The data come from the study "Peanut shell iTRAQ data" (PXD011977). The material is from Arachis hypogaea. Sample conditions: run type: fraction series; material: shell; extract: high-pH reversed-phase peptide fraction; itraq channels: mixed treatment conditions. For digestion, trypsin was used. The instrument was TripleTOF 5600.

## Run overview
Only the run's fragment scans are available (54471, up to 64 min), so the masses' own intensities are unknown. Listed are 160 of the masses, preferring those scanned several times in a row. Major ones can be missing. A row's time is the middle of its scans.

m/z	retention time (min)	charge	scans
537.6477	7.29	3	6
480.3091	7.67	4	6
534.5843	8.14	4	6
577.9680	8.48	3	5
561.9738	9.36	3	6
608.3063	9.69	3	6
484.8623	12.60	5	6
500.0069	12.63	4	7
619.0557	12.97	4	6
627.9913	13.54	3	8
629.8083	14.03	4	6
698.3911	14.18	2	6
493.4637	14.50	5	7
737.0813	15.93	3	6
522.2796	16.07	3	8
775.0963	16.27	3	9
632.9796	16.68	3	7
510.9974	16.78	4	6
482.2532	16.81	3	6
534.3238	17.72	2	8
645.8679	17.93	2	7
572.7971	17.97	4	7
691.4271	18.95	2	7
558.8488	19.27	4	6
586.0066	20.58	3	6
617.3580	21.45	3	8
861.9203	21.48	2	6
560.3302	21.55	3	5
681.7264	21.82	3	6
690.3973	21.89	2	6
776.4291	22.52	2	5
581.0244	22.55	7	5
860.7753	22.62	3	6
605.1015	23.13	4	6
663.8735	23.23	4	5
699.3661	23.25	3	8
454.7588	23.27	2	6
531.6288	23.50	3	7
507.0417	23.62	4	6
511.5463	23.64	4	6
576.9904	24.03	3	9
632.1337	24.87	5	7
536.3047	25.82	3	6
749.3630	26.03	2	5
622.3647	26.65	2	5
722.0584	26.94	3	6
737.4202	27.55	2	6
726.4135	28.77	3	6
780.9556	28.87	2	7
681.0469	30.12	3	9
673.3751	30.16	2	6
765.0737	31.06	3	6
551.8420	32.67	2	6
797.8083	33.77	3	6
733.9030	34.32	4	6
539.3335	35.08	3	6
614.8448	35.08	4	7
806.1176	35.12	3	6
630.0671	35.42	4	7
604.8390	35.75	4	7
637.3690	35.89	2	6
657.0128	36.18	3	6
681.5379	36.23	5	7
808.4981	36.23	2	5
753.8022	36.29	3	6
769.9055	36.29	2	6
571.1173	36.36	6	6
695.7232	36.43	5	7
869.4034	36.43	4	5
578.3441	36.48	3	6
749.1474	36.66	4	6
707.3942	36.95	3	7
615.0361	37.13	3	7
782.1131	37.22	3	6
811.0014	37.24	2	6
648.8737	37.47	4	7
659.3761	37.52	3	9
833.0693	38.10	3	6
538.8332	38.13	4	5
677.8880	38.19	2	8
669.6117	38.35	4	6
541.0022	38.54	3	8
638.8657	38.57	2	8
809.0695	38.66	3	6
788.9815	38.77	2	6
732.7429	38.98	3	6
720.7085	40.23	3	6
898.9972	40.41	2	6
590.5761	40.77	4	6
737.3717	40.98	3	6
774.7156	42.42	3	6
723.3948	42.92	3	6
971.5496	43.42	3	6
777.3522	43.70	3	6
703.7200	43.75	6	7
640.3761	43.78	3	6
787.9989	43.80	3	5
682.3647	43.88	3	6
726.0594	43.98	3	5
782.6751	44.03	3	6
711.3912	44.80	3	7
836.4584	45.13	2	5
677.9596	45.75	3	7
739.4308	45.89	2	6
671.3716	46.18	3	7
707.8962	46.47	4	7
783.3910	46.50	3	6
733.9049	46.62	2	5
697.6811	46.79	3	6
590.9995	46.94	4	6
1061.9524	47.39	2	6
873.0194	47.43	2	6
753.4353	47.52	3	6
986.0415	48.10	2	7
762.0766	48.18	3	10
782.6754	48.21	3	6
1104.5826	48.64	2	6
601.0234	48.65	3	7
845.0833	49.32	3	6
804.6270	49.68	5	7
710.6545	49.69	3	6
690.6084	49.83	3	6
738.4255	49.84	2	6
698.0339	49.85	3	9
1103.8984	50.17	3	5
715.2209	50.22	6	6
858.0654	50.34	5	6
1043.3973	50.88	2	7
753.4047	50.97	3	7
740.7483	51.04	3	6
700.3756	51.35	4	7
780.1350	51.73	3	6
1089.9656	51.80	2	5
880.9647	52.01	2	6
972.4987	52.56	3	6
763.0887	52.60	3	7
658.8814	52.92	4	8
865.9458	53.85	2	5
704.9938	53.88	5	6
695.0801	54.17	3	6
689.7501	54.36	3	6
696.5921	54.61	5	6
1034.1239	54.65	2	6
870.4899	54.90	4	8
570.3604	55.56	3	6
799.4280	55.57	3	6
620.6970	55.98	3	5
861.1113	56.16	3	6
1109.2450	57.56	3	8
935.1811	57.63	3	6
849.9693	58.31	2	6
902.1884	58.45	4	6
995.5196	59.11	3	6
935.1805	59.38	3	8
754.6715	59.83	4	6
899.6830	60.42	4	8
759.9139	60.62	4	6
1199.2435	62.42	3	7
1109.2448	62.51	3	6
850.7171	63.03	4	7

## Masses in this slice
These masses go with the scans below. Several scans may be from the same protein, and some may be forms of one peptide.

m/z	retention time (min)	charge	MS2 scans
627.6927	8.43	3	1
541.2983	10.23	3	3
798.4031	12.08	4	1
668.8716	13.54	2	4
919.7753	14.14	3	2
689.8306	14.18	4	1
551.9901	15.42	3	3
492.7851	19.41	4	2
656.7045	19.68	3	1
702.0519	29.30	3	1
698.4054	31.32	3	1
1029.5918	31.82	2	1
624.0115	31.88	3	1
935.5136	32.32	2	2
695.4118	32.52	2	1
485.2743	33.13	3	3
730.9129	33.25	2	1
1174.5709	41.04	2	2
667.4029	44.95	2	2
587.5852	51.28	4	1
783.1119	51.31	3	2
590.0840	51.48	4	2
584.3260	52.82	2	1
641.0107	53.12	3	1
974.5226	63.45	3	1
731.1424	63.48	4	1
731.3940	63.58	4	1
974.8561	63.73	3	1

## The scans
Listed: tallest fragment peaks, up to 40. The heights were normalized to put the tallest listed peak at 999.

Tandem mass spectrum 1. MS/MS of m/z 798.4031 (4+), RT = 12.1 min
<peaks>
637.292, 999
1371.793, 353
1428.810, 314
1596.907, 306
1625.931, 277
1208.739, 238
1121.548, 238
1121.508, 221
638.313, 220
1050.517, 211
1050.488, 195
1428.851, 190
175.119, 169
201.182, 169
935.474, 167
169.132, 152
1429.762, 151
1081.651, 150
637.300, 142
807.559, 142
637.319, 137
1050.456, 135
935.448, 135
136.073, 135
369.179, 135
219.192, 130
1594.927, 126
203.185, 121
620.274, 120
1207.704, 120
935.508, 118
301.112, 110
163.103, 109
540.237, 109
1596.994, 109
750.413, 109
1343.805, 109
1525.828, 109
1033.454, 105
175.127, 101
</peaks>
Candidates:
1. [+304.2054]-K[+304.2054]ATGNQYGPVDSGNAAN[+0.9840]GQIPSYDR as its M+1 isotope, very weak
2. [+304.2054]-K[+304.2054]ATGNQYGPVDSGN[+0.9840]AAN[+0.9840]GQIPSYDR, very weak
3. [+304.2054]-K[+304.2054]ATGN[+0.9840]QYGPVDSGNAAN[+0.9840]GQIPSYDR, very weak
Protein: YTH domain-containing protein (Ahy_A03g011861, A0A445DS24), if the peptide is right
Fragment assignments, taking the likeliest candidate: immonium Y 136.073; y1+ 175.119; N[+0.9840]GQ internal 301.112; GPVD internal 369.179; y4+ 540.237; y5-NH3+ 620.274; y5+ 637.292; y8+ 935.448; y9-NH3+ 1033.454; y9+ 1050.488; y10+ 1121.508; b6+ 1208.739; b7+ 1371.793; b8+ 1428.810; b9+ 1525.828

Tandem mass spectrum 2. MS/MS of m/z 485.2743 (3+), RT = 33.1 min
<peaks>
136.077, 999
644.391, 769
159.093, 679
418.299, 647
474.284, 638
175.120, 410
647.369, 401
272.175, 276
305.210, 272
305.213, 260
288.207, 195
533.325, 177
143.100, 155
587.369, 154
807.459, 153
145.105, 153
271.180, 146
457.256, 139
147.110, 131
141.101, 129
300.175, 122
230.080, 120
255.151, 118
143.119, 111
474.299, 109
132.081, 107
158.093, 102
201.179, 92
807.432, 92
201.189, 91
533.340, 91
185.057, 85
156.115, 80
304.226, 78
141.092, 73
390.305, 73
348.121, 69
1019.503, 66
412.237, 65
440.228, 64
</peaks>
Candidates:
1. [+304.2054]-IN[+0.9840]NYGIWLR, strong
Protein: Peptidase A1 domain-containing protein (Ahy_A07g031413, A0A445C3U8)
Fragment assignments: immonium Y 136.077; y1-NH3+ 158.093; immonium W 159.093; y1+ 175.120; N[+0.9840]N internal 230.080; y2-NH3+ 271.180; y2+ 288.207; cleaved tag 305.213; a1+ 390.305; b1+ 418.299; y3-NH3+ 457.256; y3+ 474.284; b2+ 533.325; y4+ 587.369; y5+ 644.391; b3+ 647.369; y6+ 807.459; y8-NH3+ 1019.503

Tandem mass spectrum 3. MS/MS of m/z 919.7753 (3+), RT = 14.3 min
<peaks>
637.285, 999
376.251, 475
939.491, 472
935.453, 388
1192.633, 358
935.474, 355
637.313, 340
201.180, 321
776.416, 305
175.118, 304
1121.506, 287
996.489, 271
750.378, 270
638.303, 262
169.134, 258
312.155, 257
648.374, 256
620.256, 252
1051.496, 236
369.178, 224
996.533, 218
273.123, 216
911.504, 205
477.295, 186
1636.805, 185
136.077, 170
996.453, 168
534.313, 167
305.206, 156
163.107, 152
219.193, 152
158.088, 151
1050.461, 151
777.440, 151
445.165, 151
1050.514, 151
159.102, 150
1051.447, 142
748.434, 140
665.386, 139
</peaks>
Candidates:
1. [+304.2054]-ATGNQYGPVDSGNAAN[+0.9840]GQIPSYDR, strong
Protein: YTH domain-containing protein (Ahy_A03g011861, A0A445DS24)
Fragment assignments: immonium Y 136.077; y1+ 175.118; y2-NH3+ 273.123; PVD internal 312.155; GPVD internal 369.178; b1+ 376.251; b2+ 477.295; b3+ 534.313; y5-NH3+ 620.256; y5+ 637.285; b4+ 648.374; y6+ 750.378; b5+ 776.416; y8+ 935.453; b6+ 939.491; b7+ 996.489; y10+ 1121.506; b9+ 1192.633; b14+ 1636.805

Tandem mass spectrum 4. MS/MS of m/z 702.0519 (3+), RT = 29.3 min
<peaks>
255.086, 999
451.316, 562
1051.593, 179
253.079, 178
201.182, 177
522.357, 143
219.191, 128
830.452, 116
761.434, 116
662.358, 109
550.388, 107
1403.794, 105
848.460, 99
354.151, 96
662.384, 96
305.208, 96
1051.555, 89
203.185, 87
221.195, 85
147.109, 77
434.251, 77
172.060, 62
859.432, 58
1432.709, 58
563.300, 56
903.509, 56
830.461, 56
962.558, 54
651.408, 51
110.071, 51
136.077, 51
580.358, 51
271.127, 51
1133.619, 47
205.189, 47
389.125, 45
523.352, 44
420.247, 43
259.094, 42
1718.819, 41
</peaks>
Candidates:
1. [+304.2054]-EEVVSLQESFEAK[+304.2054] as its M+1 isotope, strong
2. [+304.2054]-EEVVSLQ[+0.9840]ESFEAK[+304.2054], very weak
A deamidated peptide is hard to tell from a heavier isotope of the unmodified one.
Protein: Nuclear cap-binding protein subunit 1 (Ahy_A06g029507, A0A445CTD5)
Fragment assignments, taking the likeliest candidate: b1+ 434.251; y1+ 451.316; y2+ 522.357; b2+ 563.300; y3+ 651.408; b3+ 662.358; b4+ 761.434; b5-H2O+ 830.452; b5+ 848.460

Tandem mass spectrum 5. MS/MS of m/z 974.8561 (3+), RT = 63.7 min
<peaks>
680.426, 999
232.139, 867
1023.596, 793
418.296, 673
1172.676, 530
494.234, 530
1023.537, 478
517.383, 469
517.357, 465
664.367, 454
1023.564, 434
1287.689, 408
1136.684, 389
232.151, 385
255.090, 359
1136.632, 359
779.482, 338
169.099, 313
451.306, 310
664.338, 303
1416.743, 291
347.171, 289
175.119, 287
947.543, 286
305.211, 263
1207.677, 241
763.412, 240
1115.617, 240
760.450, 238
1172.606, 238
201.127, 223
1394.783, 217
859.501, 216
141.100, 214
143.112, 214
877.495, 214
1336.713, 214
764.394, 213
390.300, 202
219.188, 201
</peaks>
Candidates:
1. [+304.2054]-IVYVEDIAEGLENGPAALVGLFN[+0.9840]GR as its M+1 isotope, moderate
2. [+304.2054]-IVYVEDIAEGLEN[+0.9840]GPAALVGLFN[+0.9840]GR, very weak
A deamidated peptide is hard to tell from a heavier isotope of the unmodified one.
Protein: 2-alkenal reductase (NADP(+)-dependent) (Ahy_A02g009978, A0A445EIT0)
Fragment assignments, taking the likeliest candidate: y1+ 175.119; y2+ 232.139; cleaved tag 305.211; y3+ 347.171; a1+ 390.300; b1+ 418.296; y4+ 494.234; b2+ 517.357; y6+ 664.338; b3+ 680.426; y7+ 763.412; b4+ 779.482; y9+ 947.543; b6+ 1023.564; y11+ 1115.617; b7+ 1136.632; b8+ 1207.677; b9+ 1336.713

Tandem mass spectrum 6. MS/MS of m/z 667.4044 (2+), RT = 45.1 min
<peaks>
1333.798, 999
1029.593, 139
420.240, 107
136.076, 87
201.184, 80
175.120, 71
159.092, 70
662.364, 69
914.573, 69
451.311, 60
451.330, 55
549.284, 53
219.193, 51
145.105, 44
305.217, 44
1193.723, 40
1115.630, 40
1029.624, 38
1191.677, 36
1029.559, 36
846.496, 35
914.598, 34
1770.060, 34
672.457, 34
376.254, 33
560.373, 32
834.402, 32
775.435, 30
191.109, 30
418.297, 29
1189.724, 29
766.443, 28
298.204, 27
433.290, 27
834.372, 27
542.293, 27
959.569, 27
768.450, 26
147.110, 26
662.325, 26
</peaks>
Candidates:
1. [+304.2054]-N[+0.9840]EILALLSR, very strong
Protein: Sucrose synthase (Ahy_A01g001757, A0A445EPP4)
Fragment assignments: y1+ 175.120; b1+ 420.240; b2+ 549.284; b3+ 662.364; b5+ 846.496; y8+ 914.573; b6+ 959.569; precursor+ 1333.798

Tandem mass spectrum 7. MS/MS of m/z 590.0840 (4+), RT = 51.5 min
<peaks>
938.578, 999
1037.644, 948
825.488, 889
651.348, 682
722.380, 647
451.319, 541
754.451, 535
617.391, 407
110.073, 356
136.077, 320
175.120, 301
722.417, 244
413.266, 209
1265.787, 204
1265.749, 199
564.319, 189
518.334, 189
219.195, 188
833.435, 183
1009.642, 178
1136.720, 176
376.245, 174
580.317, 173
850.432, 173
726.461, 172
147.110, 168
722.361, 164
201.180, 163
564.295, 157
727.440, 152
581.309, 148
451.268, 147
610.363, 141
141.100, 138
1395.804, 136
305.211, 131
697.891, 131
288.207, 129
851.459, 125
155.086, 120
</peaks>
Candidates:
1. [+304.2054]-VNVHALVVEELQAAEYLR, very strong
Protein: Sucrose synthase (Ahy_A01g001757, A0A445EPP4)
Fragment assignments: immonium H 110.073; immonium Y 136.077; y1+ 175.120; y2+ 288.207; cleaved tag 305.211; y3+ 451.268; b2+ 518.334; y4+ 580.317; b3+ 617.391; y5+ 651.348; b10++ 697.891; y6+ 722.380; a4+ 726.461; b4+ 754.451; b5+ 825.488; y7+ 850.432; b6+ 938.578; b7+ 1037.644; b8+ 1136.720; b9+ 1265.749

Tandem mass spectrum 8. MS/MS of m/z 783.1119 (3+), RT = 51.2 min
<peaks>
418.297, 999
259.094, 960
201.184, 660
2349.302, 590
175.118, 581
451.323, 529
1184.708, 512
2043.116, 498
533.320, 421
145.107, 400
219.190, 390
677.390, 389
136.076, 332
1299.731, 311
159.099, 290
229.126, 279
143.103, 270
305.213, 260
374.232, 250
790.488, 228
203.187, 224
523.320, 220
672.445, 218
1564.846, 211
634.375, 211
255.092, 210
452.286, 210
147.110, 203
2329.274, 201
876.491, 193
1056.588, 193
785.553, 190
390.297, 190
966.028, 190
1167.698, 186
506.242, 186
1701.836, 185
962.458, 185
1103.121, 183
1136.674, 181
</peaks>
Candidates:
1. [+304.2054]-LDETLTAN[+0.9840]RNEILALLSR, moderate
2. [+304.2054]-LDETLTANRN[+0.9840]EILALLSR, very weak
The fragments leave the site open.
Protein: Sucrose synthase (Ahy_A01g001757, A0A445EPP4), if the peptide is right
Fragment assignments, taking the likeliest candidate: y1+ 175.118; cleaved tag 305.213; a1+ 390.297; b1+ 418.297; b2+ 533.320; a3+ 634.375; y6+ 672.445; b5+ 876.491; y10+ 1184.708; y11+ 1299.731

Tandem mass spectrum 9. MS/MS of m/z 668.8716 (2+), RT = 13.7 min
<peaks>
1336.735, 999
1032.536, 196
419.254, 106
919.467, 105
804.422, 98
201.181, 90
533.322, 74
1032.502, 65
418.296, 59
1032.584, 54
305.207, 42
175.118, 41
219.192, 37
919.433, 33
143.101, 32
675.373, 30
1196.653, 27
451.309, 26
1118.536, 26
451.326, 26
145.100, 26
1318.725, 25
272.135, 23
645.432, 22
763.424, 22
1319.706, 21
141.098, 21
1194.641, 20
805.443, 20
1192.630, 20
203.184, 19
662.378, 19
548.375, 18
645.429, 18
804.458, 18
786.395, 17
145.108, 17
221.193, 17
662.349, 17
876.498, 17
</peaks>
Candidates:
1. [+304.2054]-LDETLTANR, very strong
Protein: Sucrose synthase (Ahy_A01g001757, A0A445EPP4)
Fragment assignments: y1+ 175.118; y2-NH3+ 272.135; b1+ 418.296; b2+ 533.322; b3+ 662.378; y6+ 675.373; b4+ 763.424; y7+ 804.422; b5+ 876.498; y8+ 919.433; precursor+ 1336.735

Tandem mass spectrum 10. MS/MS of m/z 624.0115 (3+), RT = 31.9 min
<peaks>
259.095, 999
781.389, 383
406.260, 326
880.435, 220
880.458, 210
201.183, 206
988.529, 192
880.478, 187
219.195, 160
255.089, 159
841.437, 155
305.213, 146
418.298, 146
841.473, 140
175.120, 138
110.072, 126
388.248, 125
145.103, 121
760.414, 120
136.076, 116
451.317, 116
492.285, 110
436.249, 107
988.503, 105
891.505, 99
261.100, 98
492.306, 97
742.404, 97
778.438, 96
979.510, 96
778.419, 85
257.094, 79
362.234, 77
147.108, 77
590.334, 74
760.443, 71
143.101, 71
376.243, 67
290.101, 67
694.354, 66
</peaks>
Candidates:
1. [+304.2054]-TPSTSLVVSSDIFGR, very strong
Protein: Disease resistance RPP13-like protein 1 (Ahy_A02g005894, A0A445E8N9)
Fragment assignments: y1+ 175.120; cleaved tag 305.213; b1+ 406.260; y4+ 492.285; b3+ 590.334; y6+ 694.354; b5-H2O+ 760.414; b5+ 778.419; y7+ 781.389; y8+ 880.458; b6+ 891.505; y9+ 979.510

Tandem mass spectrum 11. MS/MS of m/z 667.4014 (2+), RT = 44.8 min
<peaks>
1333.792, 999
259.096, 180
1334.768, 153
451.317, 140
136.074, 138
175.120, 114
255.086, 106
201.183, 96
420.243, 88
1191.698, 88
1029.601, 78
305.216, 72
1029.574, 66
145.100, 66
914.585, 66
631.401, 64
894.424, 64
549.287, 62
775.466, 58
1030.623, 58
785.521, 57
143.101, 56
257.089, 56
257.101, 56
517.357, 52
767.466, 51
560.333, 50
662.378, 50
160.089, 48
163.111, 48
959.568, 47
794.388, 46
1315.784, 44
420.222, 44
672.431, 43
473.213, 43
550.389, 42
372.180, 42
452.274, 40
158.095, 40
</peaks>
Same precursor as scan 6 and at about the same time. The peaks in common include scan 6's b1+, b2+, b3+, b6+, y1+ and y8+.
Candidates:
1. [+304.2054]-N[+0.9840]EILALLSR, very strong
Protein: Sucrose synthase (Ahy_A01g001757, A0A445EPP4)
Fragment assignments: y1-NH3+ 158.095; y1+ 175.120; cleaved tag 305.216; b1+ 420.243; b2+ 549.287; b3+ 662.378; y6+ 672.431; b4+ 775.466; y7+ 785.521; y8+ 914.585; b6+ 959.568

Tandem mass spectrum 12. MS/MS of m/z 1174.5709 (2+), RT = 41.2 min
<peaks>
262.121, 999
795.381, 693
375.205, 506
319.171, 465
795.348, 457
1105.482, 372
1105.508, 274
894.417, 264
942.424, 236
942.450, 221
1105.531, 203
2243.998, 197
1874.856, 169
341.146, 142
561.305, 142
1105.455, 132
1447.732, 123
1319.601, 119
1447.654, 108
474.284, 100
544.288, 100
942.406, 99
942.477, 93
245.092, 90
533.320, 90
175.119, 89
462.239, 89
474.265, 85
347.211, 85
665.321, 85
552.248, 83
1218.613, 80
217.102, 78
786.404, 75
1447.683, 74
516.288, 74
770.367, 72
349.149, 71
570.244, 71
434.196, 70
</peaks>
Candidates:
1. FNIVSPGADQTIYFPYTDGSR, very strong
Protein: Sucrose synthase (Ahy_A01g001757, A0A445EPP4)
Fragment assignments: y1+ 175.119; b2-NH3+ 245.092; b2+ 262.121; y3+ 319.171; PGAD internal 341.146; a3+ 347.211; b3+ 375.205; y4+ 434.196; b4+ 474.265; b5+ 561.305; b8+ 786.404; y7+ 795.348; y16++ 894.417; y8+ 942.424; y9+ 1105.508; y11+ 1319.601; y12+ 1447.683; y17+ 1874.856

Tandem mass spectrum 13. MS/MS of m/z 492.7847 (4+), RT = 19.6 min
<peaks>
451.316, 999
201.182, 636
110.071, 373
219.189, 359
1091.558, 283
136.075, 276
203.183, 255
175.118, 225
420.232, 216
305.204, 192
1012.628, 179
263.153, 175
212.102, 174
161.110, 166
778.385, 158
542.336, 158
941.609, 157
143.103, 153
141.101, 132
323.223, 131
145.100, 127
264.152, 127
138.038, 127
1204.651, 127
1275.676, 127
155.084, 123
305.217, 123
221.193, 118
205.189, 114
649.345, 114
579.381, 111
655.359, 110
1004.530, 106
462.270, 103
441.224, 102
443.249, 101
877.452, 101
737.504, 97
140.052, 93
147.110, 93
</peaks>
Candidates:
1. [+304.2054]-DTQEVMLEPGLK[+304.2054], strong
Protein: YTH domain-containing protein (Ahy_A03g011861, A0A445DS24)
Fragment assignments: y1+ 451.316; b3+ 649.345; b4+ 778.385; b5+ 877.452

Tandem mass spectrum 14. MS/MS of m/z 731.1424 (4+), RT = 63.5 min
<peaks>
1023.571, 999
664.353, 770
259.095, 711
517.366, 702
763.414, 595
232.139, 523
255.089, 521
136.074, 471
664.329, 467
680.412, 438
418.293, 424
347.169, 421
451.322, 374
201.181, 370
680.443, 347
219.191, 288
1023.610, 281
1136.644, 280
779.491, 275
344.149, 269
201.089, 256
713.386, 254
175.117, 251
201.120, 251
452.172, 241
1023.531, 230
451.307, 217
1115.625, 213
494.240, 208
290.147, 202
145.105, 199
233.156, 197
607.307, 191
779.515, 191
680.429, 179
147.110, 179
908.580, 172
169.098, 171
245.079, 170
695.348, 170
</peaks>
Candidates:
1. [+304.2054]-IVYVEDIAEGLENGPAALVGLFN[+0.9840]GR, very strong
Protein: 2-alkenal reductase (NADP(+)-dependent) (Ahy_A02g009978, A0A445EIT0)
Fragment assignments: immonium Y 136.074; PA internal 169.098; y1+ 175.117; AE internal 201.089; y2+ 232.139; ED internal 245.079; y3+ 347.169; b1+ 418.293; y4+ 494.240; b2+ 517.366; y6+ 664.353; b3+ 680.429; y7+ 763.414; b4+ 779.491; b6+ 1023.571; y11+ 1115.625; b7+ 1136.644

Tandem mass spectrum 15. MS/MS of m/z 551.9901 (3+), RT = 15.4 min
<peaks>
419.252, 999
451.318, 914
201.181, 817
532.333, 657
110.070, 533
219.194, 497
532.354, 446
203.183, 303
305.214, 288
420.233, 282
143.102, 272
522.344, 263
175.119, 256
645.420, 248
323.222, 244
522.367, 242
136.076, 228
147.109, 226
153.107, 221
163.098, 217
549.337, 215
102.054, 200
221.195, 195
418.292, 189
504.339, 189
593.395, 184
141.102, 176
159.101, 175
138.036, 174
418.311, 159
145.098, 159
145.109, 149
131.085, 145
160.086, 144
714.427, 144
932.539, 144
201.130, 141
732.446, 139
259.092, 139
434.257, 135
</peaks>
Candidates:
1. [+304.2054]-NILSAEEAAK[+304.2054], very strong
Protein: Nuclear cap-binding protein subunit 1 (Ahy_A06g029507, A0A445CTD5)
Fragment assignments: immonium E 102.054; b1+ 419.252; y1+ 451.318; a2+ 504.339; y2+ 522.344; b2+ 532.333; y3+ 593.395; b3+ 645.420; b4-H2O+ 714.427; b4+ 732.446; b6+ 932.539

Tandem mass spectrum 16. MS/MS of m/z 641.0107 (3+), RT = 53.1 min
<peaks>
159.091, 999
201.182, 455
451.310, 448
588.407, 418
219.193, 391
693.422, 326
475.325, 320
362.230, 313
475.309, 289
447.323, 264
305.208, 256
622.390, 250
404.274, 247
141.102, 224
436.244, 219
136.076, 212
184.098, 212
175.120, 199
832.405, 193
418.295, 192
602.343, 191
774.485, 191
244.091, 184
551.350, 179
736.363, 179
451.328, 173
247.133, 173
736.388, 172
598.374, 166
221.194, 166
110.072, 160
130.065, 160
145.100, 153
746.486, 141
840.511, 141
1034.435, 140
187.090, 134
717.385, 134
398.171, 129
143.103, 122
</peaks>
Candidates:
1. [+304.2054]-GLLWLSDN[+0.9840]DQLWR, strong
Protein: Spermidine hydroxycinnamoyl transferase (Ahy_B05g074902, A0A444Z027)
Fragment assignments: immonium W 159.091; y1+ 175.120; b1+ 362.230; a2+ 447.323; b2+ 475.325; b3+ 588.407; y4+ 602.343; a4+ 746.486; b4+ 774.485; y6+ 832.405; y8+ 1034.435

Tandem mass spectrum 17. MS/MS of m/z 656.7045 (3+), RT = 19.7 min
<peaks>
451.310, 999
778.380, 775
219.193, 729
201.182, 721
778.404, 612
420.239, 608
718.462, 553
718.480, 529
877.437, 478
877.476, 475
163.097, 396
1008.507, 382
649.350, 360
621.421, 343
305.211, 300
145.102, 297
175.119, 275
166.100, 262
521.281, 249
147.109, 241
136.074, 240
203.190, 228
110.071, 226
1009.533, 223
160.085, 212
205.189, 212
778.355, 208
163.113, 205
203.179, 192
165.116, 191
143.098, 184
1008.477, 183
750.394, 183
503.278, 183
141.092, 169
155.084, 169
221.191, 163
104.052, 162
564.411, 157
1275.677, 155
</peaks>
Same neutral mass as scan 13, in a different charge state and at about the same time. Recurring here: that scan's b3+, b4+ and y1+.
Candidates:
1. [+304.2054]-DTQEVMLEPGLK[+304.2054], very strong
Protein: YTH domain-containing protein (Ahy_A03g011861, A0A445DS24)
Fragment assignments: immonium M 104.052; cleaved tag 305.211; b1+ 420.239; y1+ 451.310; b2-H2O+ 503.278; b2+ 521.281; y2+ 564.411; y3+ 621.421; b3+ 649.350; y4+ 718.480; a4+ 750.394; b4+ 778.380; b6+ 1008.507

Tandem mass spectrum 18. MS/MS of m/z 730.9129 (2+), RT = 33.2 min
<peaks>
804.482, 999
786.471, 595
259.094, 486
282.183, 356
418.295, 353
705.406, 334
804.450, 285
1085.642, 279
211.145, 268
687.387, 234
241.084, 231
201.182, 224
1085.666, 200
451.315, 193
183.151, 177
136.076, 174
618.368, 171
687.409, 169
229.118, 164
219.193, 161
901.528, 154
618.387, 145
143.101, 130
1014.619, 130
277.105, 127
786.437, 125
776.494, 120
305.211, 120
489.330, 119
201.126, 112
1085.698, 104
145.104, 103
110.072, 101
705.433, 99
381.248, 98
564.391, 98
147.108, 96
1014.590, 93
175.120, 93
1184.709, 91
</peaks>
Candidates:
1. [+304.2054]-LAESVPLAVEE, very strong
Protein: Sucrose synthase (Ahy_A01g001757, A0A445EPP4)
Fragment assignments: PL internal 211.145; VE internal 229.118; y2-H2O+ 259.094; y2+ 277.105; cleaved tag 305.211; VPLA internal 381.248; b1+ 418.295; b2+ 489.330; b3+ 618.368; b4-H2O+ 687.387; b4+ 705.406; b5-H2O+ 786.471; b5+ 804.482; b6+ 901.528; b7+ 1014.619; b8+ 1085.642; b9+ 1184.709

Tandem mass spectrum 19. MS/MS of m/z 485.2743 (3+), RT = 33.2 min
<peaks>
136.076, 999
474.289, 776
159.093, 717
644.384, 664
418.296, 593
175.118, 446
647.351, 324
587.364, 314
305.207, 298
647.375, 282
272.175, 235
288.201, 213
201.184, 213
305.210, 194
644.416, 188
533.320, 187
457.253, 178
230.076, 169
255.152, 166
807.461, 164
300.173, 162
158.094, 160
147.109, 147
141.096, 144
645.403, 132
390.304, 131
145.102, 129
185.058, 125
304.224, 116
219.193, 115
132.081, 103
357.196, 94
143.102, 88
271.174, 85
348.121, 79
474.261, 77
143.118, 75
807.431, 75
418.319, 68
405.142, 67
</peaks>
Same precursor as scan 2 and at about the same time. The peaks in common include scan 2's b2+, b3+, y1+, y2+, y3+, y4+, y5+ and y6+.
Candidates:
1. [+304.2054]-IN[+0.9840]NYGIWLR, strong
Protein: Peptidase A1 domain-containing protein (Ahy_A07g031413, A0A445C3U8)
Fragment assignments: immonium Y 136.076; y1-NH3+ 158.094; immonium W 159.093; y1+ 175.118; N[+0.9840]N internal 230.076; y2-NH3+ 271.174; y2+ 288.201; cleaved tag 305.210; a1+ 390.304; b1+ 418.296; y3-NH3+ 457.253; y3+ 474.289; b2+ 533.320; y4+ 587.364; y5+ 644.384; b3+ 647.375; y6+ 807.461

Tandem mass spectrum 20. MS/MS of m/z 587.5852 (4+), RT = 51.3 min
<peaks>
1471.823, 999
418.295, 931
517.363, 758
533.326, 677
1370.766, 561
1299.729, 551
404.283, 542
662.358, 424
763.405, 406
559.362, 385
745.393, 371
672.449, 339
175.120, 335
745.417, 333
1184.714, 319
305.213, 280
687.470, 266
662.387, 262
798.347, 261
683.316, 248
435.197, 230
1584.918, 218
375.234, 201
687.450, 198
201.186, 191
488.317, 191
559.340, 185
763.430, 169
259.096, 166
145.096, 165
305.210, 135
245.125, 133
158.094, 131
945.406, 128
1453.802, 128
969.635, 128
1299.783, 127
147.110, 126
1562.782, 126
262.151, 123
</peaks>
Against scan 9, the neutral mass is about 1010.58 Da heavier. The peaks in common include that scan's b1+, b2+ and y1+.
Candidates:
1. [+304.2054]-LDETLTAN[+0.9840]RNEILALLSR, weak
2. [+304.2054]-LDETLTANRN[+0.9840]EILALLSR, very weak
3. [+304.2054]-LDETLTANRNEILALLSR as its M+1 isotope, very weak
Protein: Sucrose synthase (Ahy_A01g001757, A0A445EPP4)
Fragment assignments, taking the likeliest candidate: y1-NH3+ 158.094; y1+ 175.120; y2-NH3+ 245.125; y2+ 262.151; cleaved tag 305.213; y3+ 375.234; b1+ 418.295; y4+ 488.317; b2+ 533.326; y5+ 559.362; b3+ 662.358; y6+ 672.449; b4-H2O+ 745.393; b4+ 763.405; y10+ 1184.714; y11+ 1299.729; y12+ 1370.766; y13-H2O+ 1453.802; y13+ 1471.823; b11+ 1562.782; y14+ 1584.918

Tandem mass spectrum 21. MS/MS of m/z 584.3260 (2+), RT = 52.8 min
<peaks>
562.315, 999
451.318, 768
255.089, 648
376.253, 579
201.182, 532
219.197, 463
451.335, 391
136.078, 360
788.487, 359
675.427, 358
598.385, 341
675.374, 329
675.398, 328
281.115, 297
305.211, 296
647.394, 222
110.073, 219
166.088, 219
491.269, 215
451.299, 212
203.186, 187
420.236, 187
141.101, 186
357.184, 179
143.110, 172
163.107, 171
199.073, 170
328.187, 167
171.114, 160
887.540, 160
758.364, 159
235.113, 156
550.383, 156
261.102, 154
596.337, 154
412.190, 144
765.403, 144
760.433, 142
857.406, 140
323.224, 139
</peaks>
Candidates:
1. [+304.2054]-AADLLVDF, very strong
Protein: Sucrose synthase (Ahy_A01g001757, A0A445EPP4)
Fragment assignments: y1+ 166.088; y2+ 281.115; LVD internal 328.187; b1+ 376.253; b3+ 562.315; b4+ 675.398; b5+ 788.487; b6+ 887.540

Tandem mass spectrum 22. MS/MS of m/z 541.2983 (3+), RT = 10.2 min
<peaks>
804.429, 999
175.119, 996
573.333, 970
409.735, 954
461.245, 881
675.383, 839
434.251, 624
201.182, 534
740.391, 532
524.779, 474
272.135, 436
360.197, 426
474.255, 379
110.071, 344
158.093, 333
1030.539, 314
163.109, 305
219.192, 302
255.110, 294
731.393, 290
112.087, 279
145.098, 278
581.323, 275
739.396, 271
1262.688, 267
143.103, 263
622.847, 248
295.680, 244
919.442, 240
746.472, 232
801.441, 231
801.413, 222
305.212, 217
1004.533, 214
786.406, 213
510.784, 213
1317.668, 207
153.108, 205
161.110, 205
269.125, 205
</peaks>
Relative to scan 9, the neutral mass is about 285.14 Da heavier. The peaks in common include scan 9's y1+, y6+, y7+ and y8+.
Candidates:
1. [+304.2054]-ERLDETLTANR, very strong
Protein: Sucrose synthase (Ahy_A01g001757, A0A445EPP4)
Fragment assignments: immonium R-NH3 112.087; y1-NH3+ 158.093; y1+ 175.119; y2-NH3+ 272.135; b2++ 295.680; cleaved tag 305.212; y3+ 360.197; b4++ 409.735; b1+ 434.251; y4+ 461.245; b5++ 474.255; b6++ 524.779; b2-NH3+ 573.333; b7++ 581.323; b8-H2O++ 622.847; y6+ 675.383; y7-H2O+ 786.406; b4-NH3+ 801.441; y7+ 804.429; y8+ 919.442; b6-H2O+ 1030.539; b8+ 1262.688

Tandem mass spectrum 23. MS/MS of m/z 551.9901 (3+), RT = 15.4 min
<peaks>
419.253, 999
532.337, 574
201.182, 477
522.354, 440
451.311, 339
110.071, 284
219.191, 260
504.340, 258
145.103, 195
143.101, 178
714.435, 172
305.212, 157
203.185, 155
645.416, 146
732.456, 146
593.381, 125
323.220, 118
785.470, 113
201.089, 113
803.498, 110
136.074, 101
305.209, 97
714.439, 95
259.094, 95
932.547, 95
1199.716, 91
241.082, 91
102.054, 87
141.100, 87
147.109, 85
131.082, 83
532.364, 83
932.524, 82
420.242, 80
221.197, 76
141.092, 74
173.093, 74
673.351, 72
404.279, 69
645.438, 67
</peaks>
Same precursor as scan 15 and at about the same time. The peaks in common include scan 15's b1+, b2+, b3+, b4+, b6+, y1+, y2+ and y3+.
Candidates:
1. [+304.2054]-NILSAEEAAK[+304.2054], very strong
Protein: Nuclear cap-binding protein subunit 1 (Ahy_A06g029507, A0A445CTD5)
Fragment assignments: immonium E 102.054; cleaved tag 305.209; b1+ 419.253; y1+ 451.311; a2+ 504.340; y2+ 522.354; b2+ 532.337; y3+ 593.381; b3+ 645.416; b4-H2O+ 714.439; b4+ 732.456; b5-H2O+ 785.470; b5+ 803.498; b6+ 932.524

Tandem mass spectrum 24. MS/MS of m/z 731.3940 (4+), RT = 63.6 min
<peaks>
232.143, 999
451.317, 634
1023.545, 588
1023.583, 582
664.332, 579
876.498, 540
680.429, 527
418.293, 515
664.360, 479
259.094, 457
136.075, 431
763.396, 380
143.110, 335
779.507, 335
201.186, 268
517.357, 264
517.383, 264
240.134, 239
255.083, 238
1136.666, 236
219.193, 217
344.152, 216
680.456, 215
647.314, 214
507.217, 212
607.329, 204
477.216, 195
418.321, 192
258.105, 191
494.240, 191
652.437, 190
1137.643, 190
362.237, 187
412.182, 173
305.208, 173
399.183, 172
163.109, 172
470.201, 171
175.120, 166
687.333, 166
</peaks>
Candidates:
1. [+304.2054]-IVYVEDIAEGLENGPAALVGLFN[+0.9840]GR as its M+1 isotope, weak
2. [+304.2054]-IVYVEDIAEGLEN[+0.9840]GPAALVGLFN[+0.9840]GR, very weak
A deamidated peptide is hard to tell from a heavier isotope of the unmodified one.
Protein: 2-alkenal reductase (NADP(+)-dependent) (Ahy_A02g009978, A0A445EIT0)
Fragment assignments, taking the likeliest candidate: immonium Y 136.075; y1+ 175.120; y2+ 232.143; PAA internal 240.134; b1+ 418.293; y4-NH3+ 477.216; y4+ 494.240; b2+ 517.357; y5+ 607.329; y6-NH3+ 647.314; a3+ 652.437; y6+ 664.332; b3+ 680.429; y7+ 763.396; b4+ 779.507; y8+ 876.498; b6+ 1023.583; b7+ 1136.666

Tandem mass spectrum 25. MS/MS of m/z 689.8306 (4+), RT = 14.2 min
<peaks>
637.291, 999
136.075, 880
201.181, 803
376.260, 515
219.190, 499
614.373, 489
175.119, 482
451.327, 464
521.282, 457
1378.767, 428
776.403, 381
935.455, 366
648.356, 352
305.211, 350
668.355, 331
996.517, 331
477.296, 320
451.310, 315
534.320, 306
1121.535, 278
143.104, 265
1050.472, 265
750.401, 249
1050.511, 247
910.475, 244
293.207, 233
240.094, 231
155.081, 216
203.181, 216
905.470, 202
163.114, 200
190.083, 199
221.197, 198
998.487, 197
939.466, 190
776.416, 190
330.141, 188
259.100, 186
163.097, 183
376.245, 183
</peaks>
Relative to scan 3, the neutral mass is about 1.01 Da lighter. Recurring here: that scan's b1+, b2+, b3+, b5+, y1+, y5+ and y8+.
Candidates:
1. [+304.2054]-ATGNQYGPVDSGNAANGQIPSYDR, strong
Protein: YTH domain-containing protein (Ahy_A03g011861, A0A445DS24)
Fragment assignments: immonium Y 136.075; y1+ 175.119; cleaved tag 305.211; SGNA internal 330.141; b1+ 376.245; b2+ 477.296; b3+ 534.320; y5+ 637.291; b4+ 648.356; b5+ 776.416; y8+ 935.455; b6+ 939.466; b7+ 996.517

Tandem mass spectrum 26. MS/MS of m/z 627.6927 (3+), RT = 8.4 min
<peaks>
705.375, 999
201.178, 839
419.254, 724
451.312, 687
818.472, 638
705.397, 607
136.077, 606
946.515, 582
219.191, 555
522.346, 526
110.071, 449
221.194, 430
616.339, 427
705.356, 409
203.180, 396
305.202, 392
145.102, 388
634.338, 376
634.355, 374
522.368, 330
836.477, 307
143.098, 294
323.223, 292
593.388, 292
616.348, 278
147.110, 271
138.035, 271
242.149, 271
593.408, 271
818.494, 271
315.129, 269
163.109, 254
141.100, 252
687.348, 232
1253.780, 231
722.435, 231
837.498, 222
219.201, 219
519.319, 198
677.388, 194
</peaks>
Candidates:
1. [+304.2054]-NQSALQVNEAAK[+304.2054], very strong
Protein: cysteine--tRNA ligase (Ahy_B09g099866, A0A444XV50)
Fragment assignments: LQ internal 242.149; NEA internal 315.129; b1+ 419.254; y1+ 451.312; a2+ 519.319; y2+ 522.346; y3+ 593.388; b3-H2O+ 616.339; b3+ 634.338; b4+ 705.375; y4-NH3+ 705.397; y4+ 722.435; b5+ 818.472; y5+ 836.477; b6+ 946.515

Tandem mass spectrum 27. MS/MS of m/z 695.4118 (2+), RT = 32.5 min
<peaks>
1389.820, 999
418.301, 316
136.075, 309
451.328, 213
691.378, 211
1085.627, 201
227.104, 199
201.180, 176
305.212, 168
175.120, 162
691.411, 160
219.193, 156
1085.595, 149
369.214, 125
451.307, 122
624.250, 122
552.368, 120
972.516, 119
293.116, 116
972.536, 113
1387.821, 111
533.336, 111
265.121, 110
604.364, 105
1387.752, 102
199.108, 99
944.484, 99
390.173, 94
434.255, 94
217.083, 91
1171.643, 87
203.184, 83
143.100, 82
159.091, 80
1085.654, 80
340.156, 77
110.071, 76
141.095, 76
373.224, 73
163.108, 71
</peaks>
Candidates:
1. [+304.2054]-IQIELQWR, weak
2. [+304.2054]-LQIIMNPTR, weak
More than one sequence is compatible with the scan.
Protein: Synaptotagmin-2 (Ahy_A06g026212, A0A445CJT8), if the peptide is right
Fragment assignments, taking the likeliest candidate: immonium W 159.091; y1+ 175.120; cleaved tag 305.212; b1+ 418.301; y7+ 972.536; precursor+ 1389.820

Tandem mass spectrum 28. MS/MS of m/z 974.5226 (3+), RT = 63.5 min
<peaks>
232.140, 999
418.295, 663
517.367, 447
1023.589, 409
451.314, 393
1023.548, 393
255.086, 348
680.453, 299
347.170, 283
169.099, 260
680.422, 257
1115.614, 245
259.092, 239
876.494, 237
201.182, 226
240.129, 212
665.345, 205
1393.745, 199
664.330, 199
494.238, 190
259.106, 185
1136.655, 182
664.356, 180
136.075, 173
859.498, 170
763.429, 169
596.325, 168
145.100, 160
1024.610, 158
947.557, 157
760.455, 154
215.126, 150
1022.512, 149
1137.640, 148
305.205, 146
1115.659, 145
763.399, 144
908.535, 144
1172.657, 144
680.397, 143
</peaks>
Same neutral mass as scan 14, at another charge and at about the same time. The peaks in common include scan 14's b2+, b3+, b7+, y2+, y3+, y4+, y7+ and y11+.
Candidates:
1. [+304.2054]-IVYVEDIAEGLENGPAALVGLFN[+0.9840]GR, very strong
Protein: 2-alkenal reductase (NADP(+)-dependent) (Ahy_A02g009978, A0A445EIT0)
Fragment assignments: immonium Y 136.075; y2+ 232.140; y3+ 347.170; b1+ 418.295; y4+ 494.238; b2+ 517.367; y6+ 664.330; b3+ 680.422; y7+ 763.399; y8+ 876.494; b5+ 908.535; b6+ 1023.548; y11+ 1115.614; b7+ 1136.655; y12+ 1172.657; b10+ 1393.745

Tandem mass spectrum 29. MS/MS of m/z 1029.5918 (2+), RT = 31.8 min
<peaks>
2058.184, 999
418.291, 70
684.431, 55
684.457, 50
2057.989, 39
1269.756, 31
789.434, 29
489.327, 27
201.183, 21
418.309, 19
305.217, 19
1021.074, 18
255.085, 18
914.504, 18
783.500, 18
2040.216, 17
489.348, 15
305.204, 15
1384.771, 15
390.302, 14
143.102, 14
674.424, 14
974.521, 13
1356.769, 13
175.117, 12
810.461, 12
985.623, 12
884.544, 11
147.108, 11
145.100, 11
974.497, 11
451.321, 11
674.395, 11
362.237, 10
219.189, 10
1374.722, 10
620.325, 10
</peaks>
Candidates:
1. [+304.2054]-LAGQDANVTTVPVSILR, very strong
Protein: NmrA-like domain-containing protein (Ahy_A02g005625, A0A445E766)
Fragment assignments: y1+ 175.117; a1+ 390.302; b1+ 418.291; b2+ 489.327; b4+ 674.424; y6+ 684.431; y7+ 783.500; b5+ 789.434; y8+ 884.544; b7+ 974.521; y9+ 985.623; precursor-NH3++ 1021.074; y12+ 1269.756; b11-H2O+ 1356.769; b11+ 1374.722; y13+ 1384.771

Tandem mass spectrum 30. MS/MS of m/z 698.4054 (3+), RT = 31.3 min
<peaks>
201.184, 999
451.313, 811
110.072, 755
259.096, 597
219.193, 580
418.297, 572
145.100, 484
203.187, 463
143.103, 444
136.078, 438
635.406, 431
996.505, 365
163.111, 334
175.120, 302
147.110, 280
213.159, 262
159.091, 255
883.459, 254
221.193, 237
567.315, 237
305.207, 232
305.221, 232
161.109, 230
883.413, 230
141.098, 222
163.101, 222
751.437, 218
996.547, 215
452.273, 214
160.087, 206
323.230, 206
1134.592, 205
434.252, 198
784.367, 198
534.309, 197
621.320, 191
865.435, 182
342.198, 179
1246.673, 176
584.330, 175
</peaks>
Candidates:
1. [+304.2054]-NDSYVLHLVLPSK[+304.2054], strong
Protein: AAA+ ATPase domain-containing protein (Ahy_A04g021650, A0A445DL53)
Fragment assignments: immonium H 110.072; immonium Y 136.078; y1+ 451.313; b3+ 621.320; y3+ 635.406; b4+ 784.367; b5-H2O+ 865.435; b5+ 883.459; b6+ 996.547; b8+ 1246.673

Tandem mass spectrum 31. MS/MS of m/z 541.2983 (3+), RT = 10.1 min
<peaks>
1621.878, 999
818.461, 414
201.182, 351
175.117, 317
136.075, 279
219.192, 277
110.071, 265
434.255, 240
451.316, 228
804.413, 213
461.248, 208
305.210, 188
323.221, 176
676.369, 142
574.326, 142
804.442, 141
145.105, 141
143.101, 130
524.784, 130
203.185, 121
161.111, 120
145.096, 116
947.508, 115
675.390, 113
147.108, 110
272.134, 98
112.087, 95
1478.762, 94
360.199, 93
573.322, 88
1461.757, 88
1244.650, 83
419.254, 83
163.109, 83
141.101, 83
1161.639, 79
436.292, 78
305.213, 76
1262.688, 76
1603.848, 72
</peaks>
The same precursor as scan 22 and at about the same time. The peaks in common include that scan's b1+, b6++, b8+, y1+, y3+, y4+, y6+ and y7+.
Candidates:
1. [+304.2054]-ERLDETLTANR, very strong
Protein: Sucrose synthase (Ahy_A01g001757, A0A445EPP4)
Fragment assignments: immonium R-NH3 112.087; y1+ 175.117; y2-NH3+ 272.134; cleaved tag 305.213; y3+ 360.199; b1+ 434.255; y4+ 461.248; b6++ 524.784; b2-NH3+ 573.322; y5+ 574.326; y6+ 675.390; y7+ 804.413; b4+ 818.461; b5+ 947.508; b7+ 1161.639; b8+ 1262.688; precursor+ 1621.878

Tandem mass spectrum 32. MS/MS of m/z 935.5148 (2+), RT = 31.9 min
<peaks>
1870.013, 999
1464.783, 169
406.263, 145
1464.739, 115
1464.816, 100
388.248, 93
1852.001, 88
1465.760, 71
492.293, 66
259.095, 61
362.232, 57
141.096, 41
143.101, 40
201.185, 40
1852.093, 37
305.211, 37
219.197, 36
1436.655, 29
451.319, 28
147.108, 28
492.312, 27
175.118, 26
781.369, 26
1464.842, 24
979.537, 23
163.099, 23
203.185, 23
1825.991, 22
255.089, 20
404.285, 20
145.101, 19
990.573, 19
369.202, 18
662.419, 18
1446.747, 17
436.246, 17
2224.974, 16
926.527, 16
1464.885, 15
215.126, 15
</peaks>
The same neutral mass as scan 10, at another charge and at about the same time. The peaks in common include that scan's b1+, y1+ and y4+.
Candidates:
1. [+304.2054]-TPSTSLVVSSDIFGR, strong
Protein: Disease resistance RPP13-like protein 1 (Ahy_A02g005894, A0A445E8N9)
Fragment assignments: y1+ 175.118; cleaved tag 305.211; b1+ 406.263; y4+ 492.293; y7+ 781.369; precursor-H2O++ 926.527; y9+ 979.537; b7+ 990.573; y14-H2O+ 1446.747; y14+ 1464.783; precursor+ 1870.013

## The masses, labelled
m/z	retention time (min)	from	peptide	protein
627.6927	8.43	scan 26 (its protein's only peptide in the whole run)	[+304.2054]-NQSALQVNEAAK[+304.2054]	cysteine--tRNA ligase (A0A444XV50) (rests on one peptide)
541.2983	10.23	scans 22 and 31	[+304.2054]-ERLDETLTANR	Sucrose synthase (A0A445EPP4)
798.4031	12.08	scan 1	[+304.2054]-K[+304.2054]ATGNQYGPVDSGNAAN[+0.9840]GQIPSYDR as its M+1 isotope (only a guess)	YTH domain-containing protein (A0A445DS24), if the peptide is right
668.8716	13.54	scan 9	[+304.2054]-LDETLTANR	Sucrose synthase (A0A445EPP4)
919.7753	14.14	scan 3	[+304.2054]-ATGNQYGPVDSGNAAN[+0.9840]GQIPSYDR	YTH domain-containing protein (A0A445DS24)
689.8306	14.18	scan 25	[+304.2054]-ATGNQYGPVDSGNAANGQIPSYDR	YTH domain-containing protein (A0A445DS24)
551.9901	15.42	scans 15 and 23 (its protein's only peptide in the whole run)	[+304.2054]-NILSAEEAAK[+304.2054]	Nuclear cap-binding protein subunit 1 (A0A445CTD5) (rests on one peptide)
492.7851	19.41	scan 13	[+304.2054]-DTQEVMLEPGLK[+304.2054]	YTH domain-containing protein (A0A445DS24)
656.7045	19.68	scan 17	[+304.2054]-DTQEVMLEPGLK[+304.2054]	YTH domain-containing protein (A0A445DS24)
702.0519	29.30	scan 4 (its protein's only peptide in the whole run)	[+304.2054]-EEVVSLQESFEAK[+304.2054] as its M+1 isotope	Nuclear cap-binding protein subunit 1 (A0A445CTD5) (rests on one peptide)
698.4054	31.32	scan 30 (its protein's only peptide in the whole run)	[+304.2054]-NDSYVLHLVLPSK[+304.2054]	AAA+ ATPase domain-containing protein (A0A445DL53) (rests on one peptide)
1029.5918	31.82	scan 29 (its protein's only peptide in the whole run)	[+304.2054]-LAGQDANVTTVPVSILR	NmrA-like domain-containing protein (A0A445E766) (rests on one peptide)
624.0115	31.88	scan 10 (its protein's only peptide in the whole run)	[+304.2054]-TPSTSLVVSSDIFGR	Disease resistance RPP13-like protein 1 (A0A445E8N9) (rests on one peptide)
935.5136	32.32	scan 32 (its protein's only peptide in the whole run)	[+304.2054]-TPSTSLVVSSDIFGR	Disease resistance RPP13-like protein 1 (A0A445E8N9) (rests on one peptide)
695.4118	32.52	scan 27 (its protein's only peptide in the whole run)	[+304.2054]-IQIELQWR (only a guess)	Synaptotagmin-2 (A0A445CJT8), if the peptide is right (rests on one peptide)
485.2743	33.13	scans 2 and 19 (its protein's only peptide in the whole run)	[+304.2054]-IN[+0.9840]NYGIWLR	Peptidase A1 domain-containing protein (A0A445C3U8) (rests on one peptide)
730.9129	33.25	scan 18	[+304.2054]-LAESVPLAVEE	Sucrose synthase (A0A445EPP4)
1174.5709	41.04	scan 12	FNIVSPGADQTIYFPYTDGSR	Sucrose synthase (A0A445EPP4)
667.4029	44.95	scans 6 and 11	[+304.2054]-N[+0.9840]EILALLSR	Sucrose synthase (A0A445EPP4)
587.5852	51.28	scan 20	[+304.2054]-LDETLTAN[+0.9840]RNEILALLSR (modification uncertain)	Sucrose synthase (A0A445EPP4)
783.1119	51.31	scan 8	[+304.2054]-LDETLTAN[+0.9840]RNEILALLSR (uncertain)	Sucrose synthase (A0A445EPP4), if the peptide is right
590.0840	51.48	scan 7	[+304.2054]-VNVHALVVEELQAAEYLR	Sucrose synthase (A0A445EPP4)
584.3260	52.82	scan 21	[+304.2054]-AADLLVDF	Sucrose synthase (A0A445EPP4)
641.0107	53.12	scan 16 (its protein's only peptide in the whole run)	[+304.2054]-GLLWLSDN[+0.9840]DQLWR	Spermidine hydroxycinnamoyl transferase (A0A444Z027) (rests on one peptide)
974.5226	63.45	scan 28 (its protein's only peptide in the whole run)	[+304.2054]-IVYVEDIAEGLENGPAALVGLFN[+0.9840]GR	2-alkenal reductase (NADP(+)-dependent) (A0A445EIT0) (rests on one peptide)
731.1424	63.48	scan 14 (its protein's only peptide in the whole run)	[+304.2054]-IVYVEDIAEGLENGPAALVGLFN[+0.9840]GR	2-alkenal reductase (NADP(+)-dependent) (A0A445EIT0) (rests on one peptide)
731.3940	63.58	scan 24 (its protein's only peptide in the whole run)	[+304.2054]-IVYVEDIAEGLENGPAALVGLFN[+0.9840]GR as its M+1 isotope (uncertain)	2-alkenal reductase (NADP(+)-dependent) (A0A445EIT0) (rests on one peptide)
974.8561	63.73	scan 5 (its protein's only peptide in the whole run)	[+304.2054]-IVYVEDIAEGLENGPAALVGLFN[+0.9840]GR as its M+1 isotope (uncertain)	2-alkenal reductase (NADP(+)-dependent) (A0A445EIT0) (rests on one peptide)

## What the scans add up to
- Scans 3, 13, 17 and 25: 2 peptides of YTH domain-containing protein (Ahy_A03g011861, A0A445DS24). These scans cover residues 149-172 and 669-680 of its 806 residues. Scan 1 may belong here too.
- Scans 4, 15 and 23: 2 peptides of Nuclear cap-binding protein subunit 1 (Ahy_A06g029507, A0A445CTD5). These scans cover residues 670-679 and 720-732 of its 877 residues.
- Scans 6, 7, 9, 11, 12, 18, 20, 21, 22 and 31: 8 peptides of Sucrose synthase (Ahy_A01g001757, A0A445EPP4). These scans cover residues 14-33, 100-117, 519-539, 718-725 and 796-806 of its 806 residues. Scan 8 may belong here too.